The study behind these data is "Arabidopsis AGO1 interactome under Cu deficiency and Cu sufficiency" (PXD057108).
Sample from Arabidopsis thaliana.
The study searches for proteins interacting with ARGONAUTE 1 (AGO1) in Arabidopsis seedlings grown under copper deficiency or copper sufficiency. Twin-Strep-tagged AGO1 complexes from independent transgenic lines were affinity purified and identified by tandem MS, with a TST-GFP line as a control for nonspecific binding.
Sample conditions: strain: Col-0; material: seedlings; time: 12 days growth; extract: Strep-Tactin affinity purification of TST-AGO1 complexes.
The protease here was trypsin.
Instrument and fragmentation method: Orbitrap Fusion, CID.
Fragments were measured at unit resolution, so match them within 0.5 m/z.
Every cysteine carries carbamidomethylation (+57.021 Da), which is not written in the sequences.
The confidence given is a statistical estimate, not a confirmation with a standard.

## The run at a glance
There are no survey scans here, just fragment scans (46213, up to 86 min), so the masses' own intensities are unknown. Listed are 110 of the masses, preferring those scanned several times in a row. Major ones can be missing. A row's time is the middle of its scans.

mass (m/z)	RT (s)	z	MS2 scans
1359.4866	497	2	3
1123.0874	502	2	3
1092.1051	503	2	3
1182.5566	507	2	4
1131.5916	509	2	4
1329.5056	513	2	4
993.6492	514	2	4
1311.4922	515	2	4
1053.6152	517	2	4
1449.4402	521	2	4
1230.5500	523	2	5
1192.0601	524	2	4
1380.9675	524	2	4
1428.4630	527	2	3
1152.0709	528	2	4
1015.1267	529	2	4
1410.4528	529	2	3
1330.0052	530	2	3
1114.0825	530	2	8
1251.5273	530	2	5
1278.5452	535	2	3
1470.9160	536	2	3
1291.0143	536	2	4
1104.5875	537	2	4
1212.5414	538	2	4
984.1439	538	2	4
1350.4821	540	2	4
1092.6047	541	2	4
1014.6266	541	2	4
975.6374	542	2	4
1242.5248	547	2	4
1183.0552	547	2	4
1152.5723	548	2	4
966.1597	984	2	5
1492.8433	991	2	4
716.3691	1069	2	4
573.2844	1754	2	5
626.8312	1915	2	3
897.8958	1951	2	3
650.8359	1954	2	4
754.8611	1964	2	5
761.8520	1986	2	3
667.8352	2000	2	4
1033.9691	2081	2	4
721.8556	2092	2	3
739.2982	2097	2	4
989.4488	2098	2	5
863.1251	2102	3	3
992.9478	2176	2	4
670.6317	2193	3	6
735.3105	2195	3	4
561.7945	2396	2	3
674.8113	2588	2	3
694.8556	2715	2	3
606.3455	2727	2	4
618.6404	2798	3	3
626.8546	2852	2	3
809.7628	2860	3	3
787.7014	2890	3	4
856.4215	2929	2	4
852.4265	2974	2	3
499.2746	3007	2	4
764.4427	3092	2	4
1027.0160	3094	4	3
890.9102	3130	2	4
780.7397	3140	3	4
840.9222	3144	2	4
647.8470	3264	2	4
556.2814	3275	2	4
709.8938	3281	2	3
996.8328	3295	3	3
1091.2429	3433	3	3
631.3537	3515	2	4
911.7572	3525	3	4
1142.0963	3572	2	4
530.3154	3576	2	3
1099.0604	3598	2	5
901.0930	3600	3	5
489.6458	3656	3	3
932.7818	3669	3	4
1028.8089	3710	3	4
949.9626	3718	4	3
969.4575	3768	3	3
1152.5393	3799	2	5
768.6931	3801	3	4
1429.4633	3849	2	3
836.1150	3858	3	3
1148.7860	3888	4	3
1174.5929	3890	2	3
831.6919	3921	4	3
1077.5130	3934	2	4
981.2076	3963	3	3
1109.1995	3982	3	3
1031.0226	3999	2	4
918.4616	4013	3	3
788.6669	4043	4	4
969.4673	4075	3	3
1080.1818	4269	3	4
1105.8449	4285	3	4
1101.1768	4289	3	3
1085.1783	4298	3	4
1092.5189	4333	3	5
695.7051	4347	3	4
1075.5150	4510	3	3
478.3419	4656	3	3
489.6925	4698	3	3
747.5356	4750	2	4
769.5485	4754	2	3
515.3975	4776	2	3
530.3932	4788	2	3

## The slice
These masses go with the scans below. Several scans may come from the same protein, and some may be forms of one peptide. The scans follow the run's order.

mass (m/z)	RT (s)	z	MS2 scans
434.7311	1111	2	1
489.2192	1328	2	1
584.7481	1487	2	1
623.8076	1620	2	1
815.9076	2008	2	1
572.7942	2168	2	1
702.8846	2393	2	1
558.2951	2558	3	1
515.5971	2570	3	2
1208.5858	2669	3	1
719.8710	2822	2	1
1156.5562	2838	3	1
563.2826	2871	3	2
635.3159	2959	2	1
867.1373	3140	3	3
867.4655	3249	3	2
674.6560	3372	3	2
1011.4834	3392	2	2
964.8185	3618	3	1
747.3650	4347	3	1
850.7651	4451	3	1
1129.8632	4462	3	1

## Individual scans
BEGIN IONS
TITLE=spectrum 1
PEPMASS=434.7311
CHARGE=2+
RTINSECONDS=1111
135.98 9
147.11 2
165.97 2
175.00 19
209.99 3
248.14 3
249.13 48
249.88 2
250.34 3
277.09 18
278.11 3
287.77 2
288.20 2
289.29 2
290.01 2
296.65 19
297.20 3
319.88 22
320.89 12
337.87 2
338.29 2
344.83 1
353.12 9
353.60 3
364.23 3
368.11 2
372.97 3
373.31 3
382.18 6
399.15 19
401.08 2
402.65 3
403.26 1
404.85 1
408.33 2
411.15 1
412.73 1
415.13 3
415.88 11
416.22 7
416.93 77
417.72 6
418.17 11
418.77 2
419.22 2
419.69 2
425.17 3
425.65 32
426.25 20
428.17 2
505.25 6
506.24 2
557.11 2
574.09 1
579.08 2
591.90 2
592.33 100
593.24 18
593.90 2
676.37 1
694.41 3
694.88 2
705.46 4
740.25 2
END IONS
Candidate: YLSSKDR (0.99)
From: Flowering time control protein FPA (FPA, Q8LPQ9)
Ions assigned: 175.00: y1, 290.01: y2, 505.25: y4, 592.33: y5, 296.65: y5++, 705.46: y6, 353.12: y6++, 277.09: b2, 364.23: b3, 694.41: b6, 249.13: a2, 425.65: precursor-H2O++, 506.24: y4 isotope, 593.24: y5 isotope

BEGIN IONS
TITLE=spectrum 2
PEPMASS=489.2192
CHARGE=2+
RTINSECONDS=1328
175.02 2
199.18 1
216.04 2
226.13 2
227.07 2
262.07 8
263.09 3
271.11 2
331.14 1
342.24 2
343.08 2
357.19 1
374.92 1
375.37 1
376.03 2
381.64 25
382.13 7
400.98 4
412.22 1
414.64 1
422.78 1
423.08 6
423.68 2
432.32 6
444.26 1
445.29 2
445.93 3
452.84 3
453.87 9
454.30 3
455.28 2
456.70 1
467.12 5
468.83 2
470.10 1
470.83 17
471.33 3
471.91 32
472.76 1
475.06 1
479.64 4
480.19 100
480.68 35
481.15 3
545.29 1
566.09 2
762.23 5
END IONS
Candidate: GGTPVCCAR (0.90)
From: Flowering time control protein FPA (FPA, Q8LPQ9)
Ions assigned: 175.02: y1, 566.09: y4, 762.23: y6, 381.64: y6++, 432.32: y7++, 480.19: precursor-H2O++

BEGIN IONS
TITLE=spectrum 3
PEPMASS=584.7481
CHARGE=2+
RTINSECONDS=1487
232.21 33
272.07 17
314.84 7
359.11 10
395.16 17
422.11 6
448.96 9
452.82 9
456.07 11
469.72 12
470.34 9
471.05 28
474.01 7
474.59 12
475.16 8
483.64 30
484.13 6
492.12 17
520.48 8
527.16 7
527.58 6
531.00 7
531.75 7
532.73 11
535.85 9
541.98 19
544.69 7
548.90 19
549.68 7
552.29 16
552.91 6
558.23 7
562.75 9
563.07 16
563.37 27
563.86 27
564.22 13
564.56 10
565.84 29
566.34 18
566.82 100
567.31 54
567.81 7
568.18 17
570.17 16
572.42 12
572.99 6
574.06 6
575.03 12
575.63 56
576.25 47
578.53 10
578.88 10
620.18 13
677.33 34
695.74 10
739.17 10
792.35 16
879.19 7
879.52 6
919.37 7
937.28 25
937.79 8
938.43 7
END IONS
Candidate: DSSSDGGPAYGR (0.99)
From: RNA recognition motif (RRM)-containing protein (ATSPEN2, F4JRD9)
Ions assigned: 232.21: y2, 395.16: y3, 563.37: y5, 620.18: y6, 677.33: y7, 792.35: y8, 879.19: y9, 483.64: y10++, 527.16: y11++, 492.12: b5, 937.28: b10, 272.07: b3-H2O, 359.11: b4-H2O, 474.01: b5-H2O, 531.00: b6-H2O, 919.37: b10-H2O, 575.63: precursor-H2O++

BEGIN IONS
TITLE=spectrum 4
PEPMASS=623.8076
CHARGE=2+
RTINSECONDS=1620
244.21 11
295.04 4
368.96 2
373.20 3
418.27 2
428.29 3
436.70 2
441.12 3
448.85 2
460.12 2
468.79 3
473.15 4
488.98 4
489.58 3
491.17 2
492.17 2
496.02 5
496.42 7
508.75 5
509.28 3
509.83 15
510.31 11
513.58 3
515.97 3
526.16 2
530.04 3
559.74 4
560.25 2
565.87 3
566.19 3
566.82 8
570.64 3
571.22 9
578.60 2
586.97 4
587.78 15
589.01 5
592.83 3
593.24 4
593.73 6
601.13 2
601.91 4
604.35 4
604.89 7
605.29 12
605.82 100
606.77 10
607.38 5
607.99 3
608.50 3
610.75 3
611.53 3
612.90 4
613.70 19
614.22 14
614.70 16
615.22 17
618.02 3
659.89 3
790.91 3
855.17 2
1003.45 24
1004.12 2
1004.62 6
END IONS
Candidate: TTVASHFGSDPK (0.90)
From: Peroxidase 62 (PER62, Q9FKA4)
Ions assigned: 244.21: y2, 373.20: b4, 460.12: b5, 1003.45: b10, 428.29: y4-H2O

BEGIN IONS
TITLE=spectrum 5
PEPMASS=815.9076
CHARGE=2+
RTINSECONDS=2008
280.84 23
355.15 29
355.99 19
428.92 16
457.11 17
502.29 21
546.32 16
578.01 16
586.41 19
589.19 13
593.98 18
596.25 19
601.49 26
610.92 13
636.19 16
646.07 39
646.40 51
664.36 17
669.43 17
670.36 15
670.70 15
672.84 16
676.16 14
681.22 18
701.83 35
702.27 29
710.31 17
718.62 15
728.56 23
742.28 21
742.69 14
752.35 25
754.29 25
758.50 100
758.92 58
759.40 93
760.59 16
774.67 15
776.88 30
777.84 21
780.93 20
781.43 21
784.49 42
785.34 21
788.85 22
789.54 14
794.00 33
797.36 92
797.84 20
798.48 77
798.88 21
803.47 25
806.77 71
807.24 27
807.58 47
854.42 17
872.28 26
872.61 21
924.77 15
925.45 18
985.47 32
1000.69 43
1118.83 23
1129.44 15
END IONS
Candidate: DKDGNTQILGSPTER (0.99)
From: Calcium-transporting ATPase 4, plasma membrane-type (ACA4, O22218)
Ions assigned: 589.19: y5, 646.40: y6, 1000.69: y9, 758.50: y14++, 985.47: b9, 1129.44: b11, 502.29: y4 or a5, 742.28: b7-NH3 or y7-NH3, 854.42: b8-H2O or y8-H2O, 872.28: b8 or y8, 806.77: precursor-H2O++

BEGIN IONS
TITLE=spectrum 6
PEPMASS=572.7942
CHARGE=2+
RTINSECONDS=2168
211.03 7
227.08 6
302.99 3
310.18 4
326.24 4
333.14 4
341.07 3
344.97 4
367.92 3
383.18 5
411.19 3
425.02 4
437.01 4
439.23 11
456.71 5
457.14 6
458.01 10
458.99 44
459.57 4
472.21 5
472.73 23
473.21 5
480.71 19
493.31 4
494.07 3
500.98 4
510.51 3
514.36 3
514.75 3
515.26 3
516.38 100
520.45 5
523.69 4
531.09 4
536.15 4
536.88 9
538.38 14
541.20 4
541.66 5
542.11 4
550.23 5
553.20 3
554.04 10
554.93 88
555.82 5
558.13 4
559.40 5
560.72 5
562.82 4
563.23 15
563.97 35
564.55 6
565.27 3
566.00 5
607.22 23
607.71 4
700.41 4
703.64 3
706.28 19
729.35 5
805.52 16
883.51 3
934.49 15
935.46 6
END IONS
Candidate: LPEVVNCSAR (0.99)
From: Flowering time control protein FPA (FPA, Q8LPQ9)
Ions assigned: 333.14: y3, 493.31: y4, 607.22: y5, 706.28: y6, 805.52: y7, 934.49: y8, 516.38: y9++, 211.03: b2, 439.23: b4, 538.38: b5, 458.99: y8-H2O++, 411.19: a4, 563.97: precursor-H2O++, 935.46: y8 isotope

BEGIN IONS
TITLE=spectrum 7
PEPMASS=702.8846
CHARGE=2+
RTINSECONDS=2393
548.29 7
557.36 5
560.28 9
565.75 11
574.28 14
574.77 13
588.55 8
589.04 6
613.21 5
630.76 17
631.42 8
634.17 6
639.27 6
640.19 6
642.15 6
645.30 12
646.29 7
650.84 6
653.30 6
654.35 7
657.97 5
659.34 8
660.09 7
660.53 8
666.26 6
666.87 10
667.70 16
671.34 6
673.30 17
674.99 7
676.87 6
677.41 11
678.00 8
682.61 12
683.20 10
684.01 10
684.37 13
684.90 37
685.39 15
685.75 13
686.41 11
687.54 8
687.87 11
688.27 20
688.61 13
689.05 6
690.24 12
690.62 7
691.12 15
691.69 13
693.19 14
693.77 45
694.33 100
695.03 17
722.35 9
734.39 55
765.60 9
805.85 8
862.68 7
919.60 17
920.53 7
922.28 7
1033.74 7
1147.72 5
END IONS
Candidate: GSLNNGKGEFLLR (0.99)
From: Glycerol kinase (GLPK, Q9M8L4)
Ions assigned: 548.29: y4, 677.41: y5, 734.39: y6, 919.60: y8, 1147.72: y10, 574.28: y10++, 671.34: b7, 659.34: y5-H2O, 653.30: b7-H2O, 654.35: b7-NH3, 693.77: precursor-H2O++, 920.53: y8 isotope

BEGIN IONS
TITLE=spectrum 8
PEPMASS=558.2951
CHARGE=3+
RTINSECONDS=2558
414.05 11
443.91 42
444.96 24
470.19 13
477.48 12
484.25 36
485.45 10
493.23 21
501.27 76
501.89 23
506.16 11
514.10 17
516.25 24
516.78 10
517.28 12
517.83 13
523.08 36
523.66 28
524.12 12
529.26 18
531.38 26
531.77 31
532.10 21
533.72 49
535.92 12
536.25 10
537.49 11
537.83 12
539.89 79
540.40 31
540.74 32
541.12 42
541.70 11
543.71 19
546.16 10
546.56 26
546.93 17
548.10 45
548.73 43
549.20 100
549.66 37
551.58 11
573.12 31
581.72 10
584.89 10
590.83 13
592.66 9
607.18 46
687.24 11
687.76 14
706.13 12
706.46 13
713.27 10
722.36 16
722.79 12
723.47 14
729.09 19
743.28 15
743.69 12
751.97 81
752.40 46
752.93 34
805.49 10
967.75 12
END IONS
Against scan 6, this peptide measures about 528.29 Da heavier. Shared peaks include that scan's y4, y5, y6, y7 and y9++.
Candidate: GIETKLPEVVNCSAR (0.99)
From: Flowering time control protein FPA (FPA, Q8LPQ9)
Ions assigned: 493.23: y4, 607.18: y5, 706.46: y6, 805.49: y7, 516.25: y9++, 573.12: y10++, 751.97: y13++, 529.26: b5, 484.25: b9++, 533.72: b10++, 590.83: b11++

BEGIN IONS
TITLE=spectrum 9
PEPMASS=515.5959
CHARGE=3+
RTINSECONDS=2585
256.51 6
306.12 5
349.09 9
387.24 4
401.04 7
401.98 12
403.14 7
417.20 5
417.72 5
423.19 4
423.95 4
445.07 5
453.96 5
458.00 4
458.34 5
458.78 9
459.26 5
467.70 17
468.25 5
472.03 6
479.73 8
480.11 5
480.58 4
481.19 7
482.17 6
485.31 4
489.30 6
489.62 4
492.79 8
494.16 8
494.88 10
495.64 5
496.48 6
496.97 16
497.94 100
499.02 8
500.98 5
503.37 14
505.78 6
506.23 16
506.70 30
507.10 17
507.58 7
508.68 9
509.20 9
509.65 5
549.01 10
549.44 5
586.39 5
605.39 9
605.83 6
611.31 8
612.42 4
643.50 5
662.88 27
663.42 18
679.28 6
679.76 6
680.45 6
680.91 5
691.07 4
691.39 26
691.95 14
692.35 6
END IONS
Candidate: YGDIDRITVYSSR (0.99)
From: Flowering time control protein FPA (FPA, Q8LPQ9)
Ions assigned: 349.09: y3, 611.31: y5, 549.01: y9++, 605.39: y10++, 662.88: y11++, 691.39: y12++, 467.70: b8++, 458.78: b8-H2O++, 612.42: y5 isotope

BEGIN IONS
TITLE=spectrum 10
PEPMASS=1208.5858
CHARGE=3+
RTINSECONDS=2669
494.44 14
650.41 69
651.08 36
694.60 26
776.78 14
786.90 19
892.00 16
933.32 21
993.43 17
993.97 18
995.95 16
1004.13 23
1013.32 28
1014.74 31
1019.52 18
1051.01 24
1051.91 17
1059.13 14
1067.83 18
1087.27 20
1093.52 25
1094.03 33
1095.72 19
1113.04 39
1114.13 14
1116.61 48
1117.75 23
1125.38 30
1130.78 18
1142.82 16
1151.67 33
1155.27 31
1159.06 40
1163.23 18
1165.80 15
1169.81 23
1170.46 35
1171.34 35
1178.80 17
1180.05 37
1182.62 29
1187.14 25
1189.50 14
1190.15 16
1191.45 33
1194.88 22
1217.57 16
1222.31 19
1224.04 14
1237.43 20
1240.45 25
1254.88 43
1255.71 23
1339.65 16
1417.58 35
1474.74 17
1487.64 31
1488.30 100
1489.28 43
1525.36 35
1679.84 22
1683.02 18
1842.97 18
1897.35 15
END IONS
Candidate: RGPQTVHDASNQSFQQYGNQYTPAGQLPPPPSR (0.90)
From: Flowering time control protein FPA (FPA, Q8LPQ9)
Ions assigned: 650.41: y6, 1019.52: y10, 1116.61: y11, 1217.57: y12, 1679.84: y16, 1842.97: y17, 995.95: y27+++, 1254.88: b22++, 1487.64: b27++, 1222.31: y22-H2O++, 1117.75: y11 isotope

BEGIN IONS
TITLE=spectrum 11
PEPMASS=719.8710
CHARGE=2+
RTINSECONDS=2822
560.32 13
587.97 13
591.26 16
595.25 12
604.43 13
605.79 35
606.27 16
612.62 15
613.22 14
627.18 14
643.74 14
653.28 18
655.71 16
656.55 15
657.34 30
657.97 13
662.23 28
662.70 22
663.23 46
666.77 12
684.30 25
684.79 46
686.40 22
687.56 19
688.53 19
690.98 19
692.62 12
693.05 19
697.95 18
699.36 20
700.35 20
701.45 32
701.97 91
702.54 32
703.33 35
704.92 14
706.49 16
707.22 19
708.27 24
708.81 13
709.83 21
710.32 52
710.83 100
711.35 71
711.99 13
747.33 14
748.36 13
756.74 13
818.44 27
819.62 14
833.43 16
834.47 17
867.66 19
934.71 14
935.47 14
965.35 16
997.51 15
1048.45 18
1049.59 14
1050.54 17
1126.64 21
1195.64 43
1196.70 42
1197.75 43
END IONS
Candidate: AGALENFKNAFEK (0.90)
From: Protein ROOT HAIR DEFECTIVE 3 (RHD3, P93042)
Ions assigned: 997.51: y8, 1126.64: y9, 684.79: y12++, 703.33: b7, 591.26: y5-NH3, 686.40: b7-NH3, 710.83: precursor-H2O++

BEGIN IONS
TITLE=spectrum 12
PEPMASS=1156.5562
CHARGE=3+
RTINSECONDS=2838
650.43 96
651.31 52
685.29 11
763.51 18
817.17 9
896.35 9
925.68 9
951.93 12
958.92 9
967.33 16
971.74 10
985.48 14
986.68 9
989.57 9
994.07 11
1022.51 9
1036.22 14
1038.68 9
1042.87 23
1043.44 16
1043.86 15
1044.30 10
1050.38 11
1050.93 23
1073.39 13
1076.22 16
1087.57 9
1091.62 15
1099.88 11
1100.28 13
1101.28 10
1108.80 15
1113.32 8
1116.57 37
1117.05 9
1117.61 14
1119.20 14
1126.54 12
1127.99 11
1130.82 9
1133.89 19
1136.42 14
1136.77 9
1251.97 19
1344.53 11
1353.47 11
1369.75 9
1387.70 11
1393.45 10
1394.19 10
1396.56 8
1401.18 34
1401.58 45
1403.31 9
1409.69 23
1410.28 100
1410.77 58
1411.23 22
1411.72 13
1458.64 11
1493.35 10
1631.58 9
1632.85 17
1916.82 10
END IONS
Against scan 10, the neutral mass is about 156.09 Da lighter. Shared peaks include scan 10's y6 and y11. Shifted by that mass, divided by the ion's charge: scan 10's b27++ to 1409.69 (b26++ here).
Candidate: GPQTVHDASNQSFQQYGNQYTPAGQLPPPPSR (0.60)
From: Flowering time control protein FPA (FPA, Q8LPQ9), if the peptide is right
Ions assigned: 650.43: y6, 763.51: y7, 1116.57: y11, 1050.38: y19++, 1493.35: y27++, 1369.75: b13, 685.29: b13++, 1353.47: b25++, 1409.69: b26++, 1458.64: b27++, 989.57: b10-H2O, 651.31: y6 isotope

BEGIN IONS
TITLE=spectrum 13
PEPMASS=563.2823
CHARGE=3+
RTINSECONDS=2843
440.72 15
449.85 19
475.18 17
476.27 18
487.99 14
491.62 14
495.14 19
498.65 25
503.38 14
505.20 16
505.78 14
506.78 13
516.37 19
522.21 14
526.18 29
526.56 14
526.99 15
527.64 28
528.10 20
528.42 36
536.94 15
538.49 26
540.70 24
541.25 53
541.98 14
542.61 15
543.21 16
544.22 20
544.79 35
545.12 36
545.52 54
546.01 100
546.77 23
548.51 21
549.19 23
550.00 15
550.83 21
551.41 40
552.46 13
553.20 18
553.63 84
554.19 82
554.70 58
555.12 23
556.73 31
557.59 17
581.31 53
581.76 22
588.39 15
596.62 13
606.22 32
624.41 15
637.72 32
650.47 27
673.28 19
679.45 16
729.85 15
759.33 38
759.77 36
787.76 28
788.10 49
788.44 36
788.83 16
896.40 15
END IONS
Candidate: LGGDALGDYLSTHPSGK (0.90)
From: Mitochondrial metalloendopeptidase OMA1 (OMA1, Q9FLI5)
Ions assigned: 581.31: y11++, 637.72: y12++, 673.28: y13++, 759.33: y15++, 788.10: y16++

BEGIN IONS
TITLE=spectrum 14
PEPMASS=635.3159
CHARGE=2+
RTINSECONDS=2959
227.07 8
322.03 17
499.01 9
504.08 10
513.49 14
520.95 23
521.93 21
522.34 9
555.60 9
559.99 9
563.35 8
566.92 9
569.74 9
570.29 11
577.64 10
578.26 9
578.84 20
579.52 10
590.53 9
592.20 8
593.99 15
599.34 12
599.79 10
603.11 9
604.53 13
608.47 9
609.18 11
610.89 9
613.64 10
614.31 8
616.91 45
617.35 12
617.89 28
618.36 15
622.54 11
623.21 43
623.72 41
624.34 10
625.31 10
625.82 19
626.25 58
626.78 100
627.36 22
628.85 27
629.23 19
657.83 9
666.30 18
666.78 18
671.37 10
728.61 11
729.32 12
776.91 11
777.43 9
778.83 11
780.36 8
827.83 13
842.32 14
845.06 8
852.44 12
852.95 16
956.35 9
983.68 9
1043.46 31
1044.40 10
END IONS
Candidate: LLSNNGFSDFR (0.99)
From: Aluminum-activated malate transporter 9 (ALMT9, Q9LS46)
Ions assigned: 322.03: y2, 671.37: y5, 842.32: y7, 956.35: y8, 1043.46: y9, 522.34: y9++, 578.84: y10++, 227.07: b2, 599.34: b6, 729.32: b7-NH3, 626.78: precursor-H2O++, 1044.40: y9 isotope

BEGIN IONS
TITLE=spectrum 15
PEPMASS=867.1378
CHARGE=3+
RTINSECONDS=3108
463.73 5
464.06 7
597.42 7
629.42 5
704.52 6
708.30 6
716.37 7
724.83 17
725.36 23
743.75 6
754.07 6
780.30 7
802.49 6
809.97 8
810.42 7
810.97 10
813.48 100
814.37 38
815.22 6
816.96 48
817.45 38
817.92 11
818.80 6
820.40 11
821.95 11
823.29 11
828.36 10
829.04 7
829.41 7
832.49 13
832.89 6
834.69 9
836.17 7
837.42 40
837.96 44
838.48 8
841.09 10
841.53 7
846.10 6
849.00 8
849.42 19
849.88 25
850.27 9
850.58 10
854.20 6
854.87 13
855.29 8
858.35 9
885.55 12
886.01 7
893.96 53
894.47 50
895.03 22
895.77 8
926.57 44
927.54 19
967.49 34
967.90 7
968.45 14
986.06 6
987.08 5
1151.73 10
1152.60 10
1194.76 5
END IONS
Candidate: RPSANGTGILPSPTGPGILPSPAQGTR (0.45); or RPSANGTGLLPSPTGPGILPSPAQGTR (0.45)
Mass alone cannot separate the I and L versions.
From: Flowering time control protein FPA (FPA, Q8LPQ9)
Ions assigned, assuming the first: 629.42: y6, 716.37: y7, 813.48: y8, 926.57: y9, 597.42: y12++, 725.36: y15++, 816.96: y17++, 967.49: b10, 1151.73: b12, 837.42: b18++, 893.96: b19++, 986.06: b21++, 814.37: y8 isotope, 927.54: y9 isotope

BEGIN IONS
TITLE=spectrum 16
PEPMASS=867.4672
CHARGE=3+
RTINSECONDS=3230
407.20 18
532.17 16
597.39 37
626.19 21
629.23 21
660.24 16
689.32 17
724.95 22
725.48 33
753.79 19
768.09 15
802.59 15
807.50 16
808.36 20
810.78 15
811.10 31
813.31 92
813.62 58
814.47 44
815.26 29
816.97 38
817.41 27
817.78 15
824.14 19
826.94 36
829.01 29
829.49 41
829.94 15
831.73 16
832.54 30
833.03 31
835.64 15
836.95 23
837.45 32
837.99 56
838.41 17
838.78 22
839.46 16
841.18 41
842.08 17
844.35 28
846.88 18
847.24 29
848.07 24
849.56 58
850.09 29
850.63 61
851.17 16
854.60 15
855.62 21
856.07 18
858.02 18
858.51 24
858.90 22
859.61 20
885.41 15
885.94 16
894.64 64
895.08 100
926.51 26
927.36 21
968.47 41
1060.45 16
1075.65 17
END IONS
Candidate: R[Deamidated]PSANGTGILPSPTGPGILPSPAQGTR (0.15); or R[Deamidated]PSANGTGLLPSPTGPGILPSPAQGTR (0.15); or RPSAN[Deamidated]GTGILPSPTGPGILPSPAQGTR (0.10)
From: Flowering time control protein FPA (FPA, Q8LPQ9), if the peptide is right
Ions assigned, assuming the first: 532.17: y5, 629.23: y6, 813.31: y8, 926.51: y9, 597.39: y12++, 626.19: y13++, 724.95: y15++, 816.97: y17++, 968.47: b10, 837.99: b18++, 894.64: b19++

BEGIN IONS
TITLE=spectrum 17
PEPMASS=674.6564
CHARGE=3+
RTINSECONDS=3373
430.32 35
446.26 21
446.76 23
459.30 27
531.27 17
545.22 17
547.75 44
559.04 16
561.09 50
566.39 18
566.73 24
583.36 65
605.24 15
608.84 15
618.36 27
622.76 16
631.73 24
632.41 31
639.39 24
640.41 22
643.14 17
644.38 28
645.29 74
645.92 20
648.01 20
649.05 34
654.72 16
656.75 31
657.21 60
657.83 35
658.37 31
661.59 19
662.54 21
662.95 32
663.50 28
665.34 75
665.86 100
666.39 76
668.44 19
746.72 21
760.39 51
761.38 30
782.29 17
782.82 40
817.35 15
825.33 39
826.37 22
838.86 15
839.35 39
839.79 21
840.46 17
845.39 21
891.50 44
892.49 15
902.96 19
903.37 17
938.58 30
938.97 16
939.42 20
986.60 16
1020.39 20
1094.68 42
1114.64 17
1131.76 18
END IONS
Candidate: KTAFIDYYEMDDALQAK (0.99)
From: Flowering time control protein FPA (FPA, Q8LPQ9)
Ions assigned: 459.30: y4, 645.29: y6, 760.39: y7, 891.50: y8, 446.26: y8++, 1020.39: y9, 561.09: b5, 839.35: b7, 566.39: b9++, 631.73: b10++, 746.72: b12++, 782.82: b13++, 838.86: b14++, 902.96: b15++, 938.58: b16++, 761.38: y7 isotope, 892.49: y8 isotope

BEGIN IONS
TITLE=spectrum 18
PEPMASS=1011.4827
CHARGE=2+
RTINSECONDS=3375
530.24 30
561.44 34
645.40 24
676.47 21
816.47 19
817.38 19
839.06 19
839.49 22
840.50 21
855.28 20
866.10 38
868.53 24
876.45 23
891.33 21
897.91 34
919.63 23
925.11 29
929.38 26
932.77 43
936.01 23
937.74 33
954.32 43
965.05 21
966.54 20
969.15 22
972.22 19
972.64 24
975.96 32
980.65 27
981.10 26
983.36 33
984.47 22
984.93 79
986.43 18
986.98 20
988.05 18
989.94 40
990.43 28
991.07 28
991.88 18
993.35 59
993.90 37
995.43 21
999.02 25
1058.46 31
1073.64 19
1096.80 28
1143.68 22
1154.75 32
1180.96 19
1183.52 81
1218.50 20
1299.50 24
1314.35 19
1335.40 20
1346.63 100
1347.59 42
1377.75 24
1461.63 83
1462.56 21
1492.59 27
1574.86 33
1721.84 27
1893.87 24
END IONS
The same neutral mass as scan 17, at another charge and at about the same time. Shared peaks include scan 17's b5, b7, y6 and y8.
Candidate: KTAFIDYYEMDDALQAK (0.99)
From: Flowering time control protein FPA (FPA, Q8LPQ9)
Ions assigned: 530.24: y5, 645.40: y6, 891.33: y8, 1183.52: y10, 1346.63: y11, 1461.63: y12, 1574.86: y13, 1721.84: y14, 1893.87: y16, 561.44: b5, 676.47: b6, 839.49: b7, 1377.75: b11, 1492.59: b12, 1347.59: y11 isotope, 1462.56: y12 isotope

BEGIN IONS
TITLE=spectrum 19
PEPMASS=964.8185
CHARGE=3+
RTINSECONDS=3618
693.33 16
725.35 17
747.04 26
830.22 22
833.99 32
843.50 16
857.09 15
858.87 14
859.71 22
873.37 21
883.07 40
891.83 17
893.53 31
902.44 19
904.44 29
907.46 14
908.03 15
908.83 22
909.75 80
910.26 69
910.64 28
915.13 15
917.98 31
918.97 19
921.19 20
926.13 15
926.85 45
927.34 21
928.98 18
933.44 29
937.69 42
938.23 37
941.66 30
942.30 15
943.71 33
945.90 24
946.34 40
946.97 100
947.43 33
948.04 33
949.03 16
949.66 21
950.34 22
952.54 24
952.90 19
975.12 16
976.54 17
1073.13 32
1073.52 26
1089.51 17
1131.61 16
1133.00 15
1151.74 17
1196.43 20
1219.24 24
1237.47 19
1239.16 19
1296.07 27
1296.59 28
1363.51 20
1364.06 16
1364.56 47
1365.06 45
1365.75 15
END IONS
Candidate: unknown

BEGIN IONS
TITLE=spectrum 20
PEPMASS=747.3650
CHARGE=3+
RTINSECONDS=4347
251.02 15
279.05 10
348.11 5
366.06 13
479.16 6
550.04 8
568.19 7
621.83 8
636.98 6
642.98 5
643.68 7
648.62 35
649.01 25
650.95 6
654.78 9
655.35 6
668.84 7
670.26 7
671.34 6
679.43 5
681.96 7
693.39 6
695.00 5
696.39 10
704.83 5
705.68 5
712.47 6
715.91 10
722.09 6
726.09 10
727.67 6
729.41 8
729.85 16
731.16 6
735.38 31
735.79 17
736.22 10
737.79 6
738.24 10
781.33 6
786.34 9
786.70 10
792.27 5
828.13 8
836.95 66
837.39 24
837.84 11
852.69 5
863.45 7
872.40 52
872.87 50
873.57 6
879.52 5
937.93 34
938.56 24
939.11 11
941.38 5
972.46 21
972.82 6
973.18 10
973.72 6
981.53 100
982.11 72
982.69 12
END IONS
Candidate: DYSMATADVVDAEVRELVEK (0.90)
From: ATP-dependent zinc metalloprotease FTSH 5, chloroplastic (FTSH5, Q9FH02)
Ions assigned: 693.39: y12++, 786.70: y14++, 836.95: y15++, 872.87: y16++, 937.93: y17++, 981.53: y18++, 654.78: y18+++, 279.05: b2, 366.06: b3, 568.19: b5, 972.46: y18-H2O++, 348.11: b3-H2O, 479.16: b4-H2O, 550.04: b5-H2O, 251.02: a2

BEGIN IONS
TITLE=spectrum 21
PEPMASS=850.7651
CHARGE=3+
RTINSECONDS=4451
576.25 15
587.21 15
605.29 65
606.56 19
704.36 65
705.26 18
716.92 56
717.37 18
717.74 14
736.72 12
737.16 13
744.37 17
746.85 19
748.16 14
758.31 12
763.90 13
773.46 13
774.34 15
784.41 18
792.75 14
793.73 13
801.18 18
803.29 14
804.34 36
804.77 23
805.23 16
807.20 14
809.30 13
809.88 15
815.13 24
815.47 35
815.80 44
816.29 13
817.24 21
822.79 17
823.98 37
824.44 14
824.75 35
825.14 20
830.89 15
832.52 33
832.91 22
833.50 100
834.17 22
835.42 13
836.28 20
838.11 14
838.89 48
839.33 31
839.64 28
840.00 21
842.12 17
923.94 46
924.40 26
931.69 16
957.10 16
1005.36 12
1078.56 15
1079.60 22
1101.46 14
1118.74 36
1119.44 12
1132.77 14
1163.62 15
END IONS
Candidate: LMDESDISNLPYLQNIVSETLR (0.90)
From: Cytochrome P450, family 81, subfamily D, polypeptide 8 (CYP81D8, Q9SZT7)
Ions assigned: 605.29: y5, 704.36: y6, 931.69: y8, 716.92: y12++, 773.46: y13++, 576.25: b5, 804.34: b7, 1005.36: b9, 923.94: b16++, 1101.46: b10-NH3, 705.26: y6 isotope

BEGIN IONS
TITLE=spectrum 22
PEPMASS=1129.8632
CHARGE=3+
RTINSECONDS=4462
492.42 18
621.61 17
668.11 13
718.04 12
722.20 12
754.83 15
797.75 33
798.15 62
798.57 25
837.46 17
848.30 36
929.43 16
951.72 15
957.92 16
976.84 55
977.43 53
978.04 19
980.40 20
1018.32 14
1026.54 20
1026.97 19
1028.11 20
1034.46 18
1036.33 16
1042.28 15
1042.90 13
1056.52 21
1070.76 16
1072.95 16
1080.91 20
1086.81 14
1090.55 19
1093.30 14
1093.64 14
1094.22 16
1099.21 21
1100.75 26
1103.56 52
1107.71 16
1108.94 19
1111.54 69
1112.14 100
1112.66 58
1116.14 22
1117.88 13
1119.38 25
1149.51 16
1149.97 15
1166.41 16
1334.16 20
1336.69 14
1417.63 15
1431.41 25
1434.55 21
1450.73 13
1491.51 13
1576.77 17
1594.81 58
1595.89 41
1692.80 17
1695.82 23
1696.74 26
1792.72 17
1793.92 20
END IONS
Candidate: ADDSGFQSNNLWVGSLTPETTESDLTELFGR at M+1 (0.85)
From: Flowering time control protein FPA (FPA, Q8LPQ9)
Ions assigned: 492.42: y4, 722.20: y6, 1594.81: y14, 798.15: y14++, 1695.82: y15, 848.30: y15++, 976.84: y18++, 1026.54: y19++, 1119.38: y20++, 1036.33: b10, 1149.51: b11, 1434.55: b13, 1792.72: b17, 1576.77: y14-H2O, 1417.63: b13-NH3, 837.46: b16-H2O++, 1166.41: y10 or b22-H2O++, 1491.51: b14 or y27-NH3++, 1595.89: y14 isotope, 1696.74: y15 isotope, 1793.92: b17 isotope

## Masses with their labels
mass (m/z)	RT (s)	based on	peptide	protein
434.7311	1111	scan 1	YLSSKDR	FPA
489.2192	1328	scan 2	GGTPVCCAR	FPA
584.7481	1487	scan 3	DSSSDGGPAYGR	ATSPEN2
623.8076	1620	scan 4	TTVASHFGSDPK	PER62
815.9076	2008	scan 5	DKDGNTQILGSPTER	ACA4
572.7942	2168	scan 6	LPEVVNCSAR	FPA
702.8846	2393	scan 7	GSLNNGKGEFLLR	GLPK
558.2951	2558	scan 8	GIETKLPEVVNCSAR	FPA
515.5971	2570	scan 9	YGDIDRITVYSSR	FPA
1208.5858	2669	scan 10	RGPQTVHDASNQSFQQYGNQYTPAGQLPPPPSR	FPA
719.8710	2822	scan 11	AGALENFKNAFEK	RHD3
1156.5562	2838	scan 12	GPQTVHDASNQSFQQYGNQYTPAGQLPPPPSR (uncertain)	FPA, if the peptide is right
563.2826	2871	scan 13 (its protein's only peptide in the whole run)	LGGDALGDYLSTHPSGK	OMA1 (rests on one peptide)
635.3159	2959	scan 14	LLSNNGFSDFR	ALMT9
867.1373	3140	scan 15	RPSANGTGILPSPTGPGILPSPAQGTR (I or L uncertain)	FPA
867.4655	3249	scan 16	R[Deamidated]PSANGTGILPSPTGPGILPSPAQGTR (only a guess)	FPA, if the peptide is right
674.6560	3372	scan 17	KTAFIDYYEMDDALQAK	FPA
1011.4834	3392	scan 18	KTAFIDYYEMDDALQAK	FPA
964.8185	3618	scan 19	not assigned	-
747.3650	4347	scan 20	DYSMATADVVDAEVRELVEK	FTSH5
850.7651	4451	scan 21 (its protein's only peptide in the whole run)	LMDESDISNLPYLQNIVSETLR	CYP81D8 (rests on one peptide)
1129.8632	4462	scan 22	ADDSGFQSNNLWVGSLTPETTESDLTELFGR at M+1	FPA

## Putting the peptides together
- Scans 1, 2, 6, 8, 9, 10, 15, 17, 18 and 22: 9 peptides of Flowering time control protein FPA (FPA, Q8LPQ9). These scans cover residues 10-53, 131-147, 351-377, 448-456, 463-477, 515-521 and 694-726 of its 901 residues. Scans 12 and 16 may belong here too.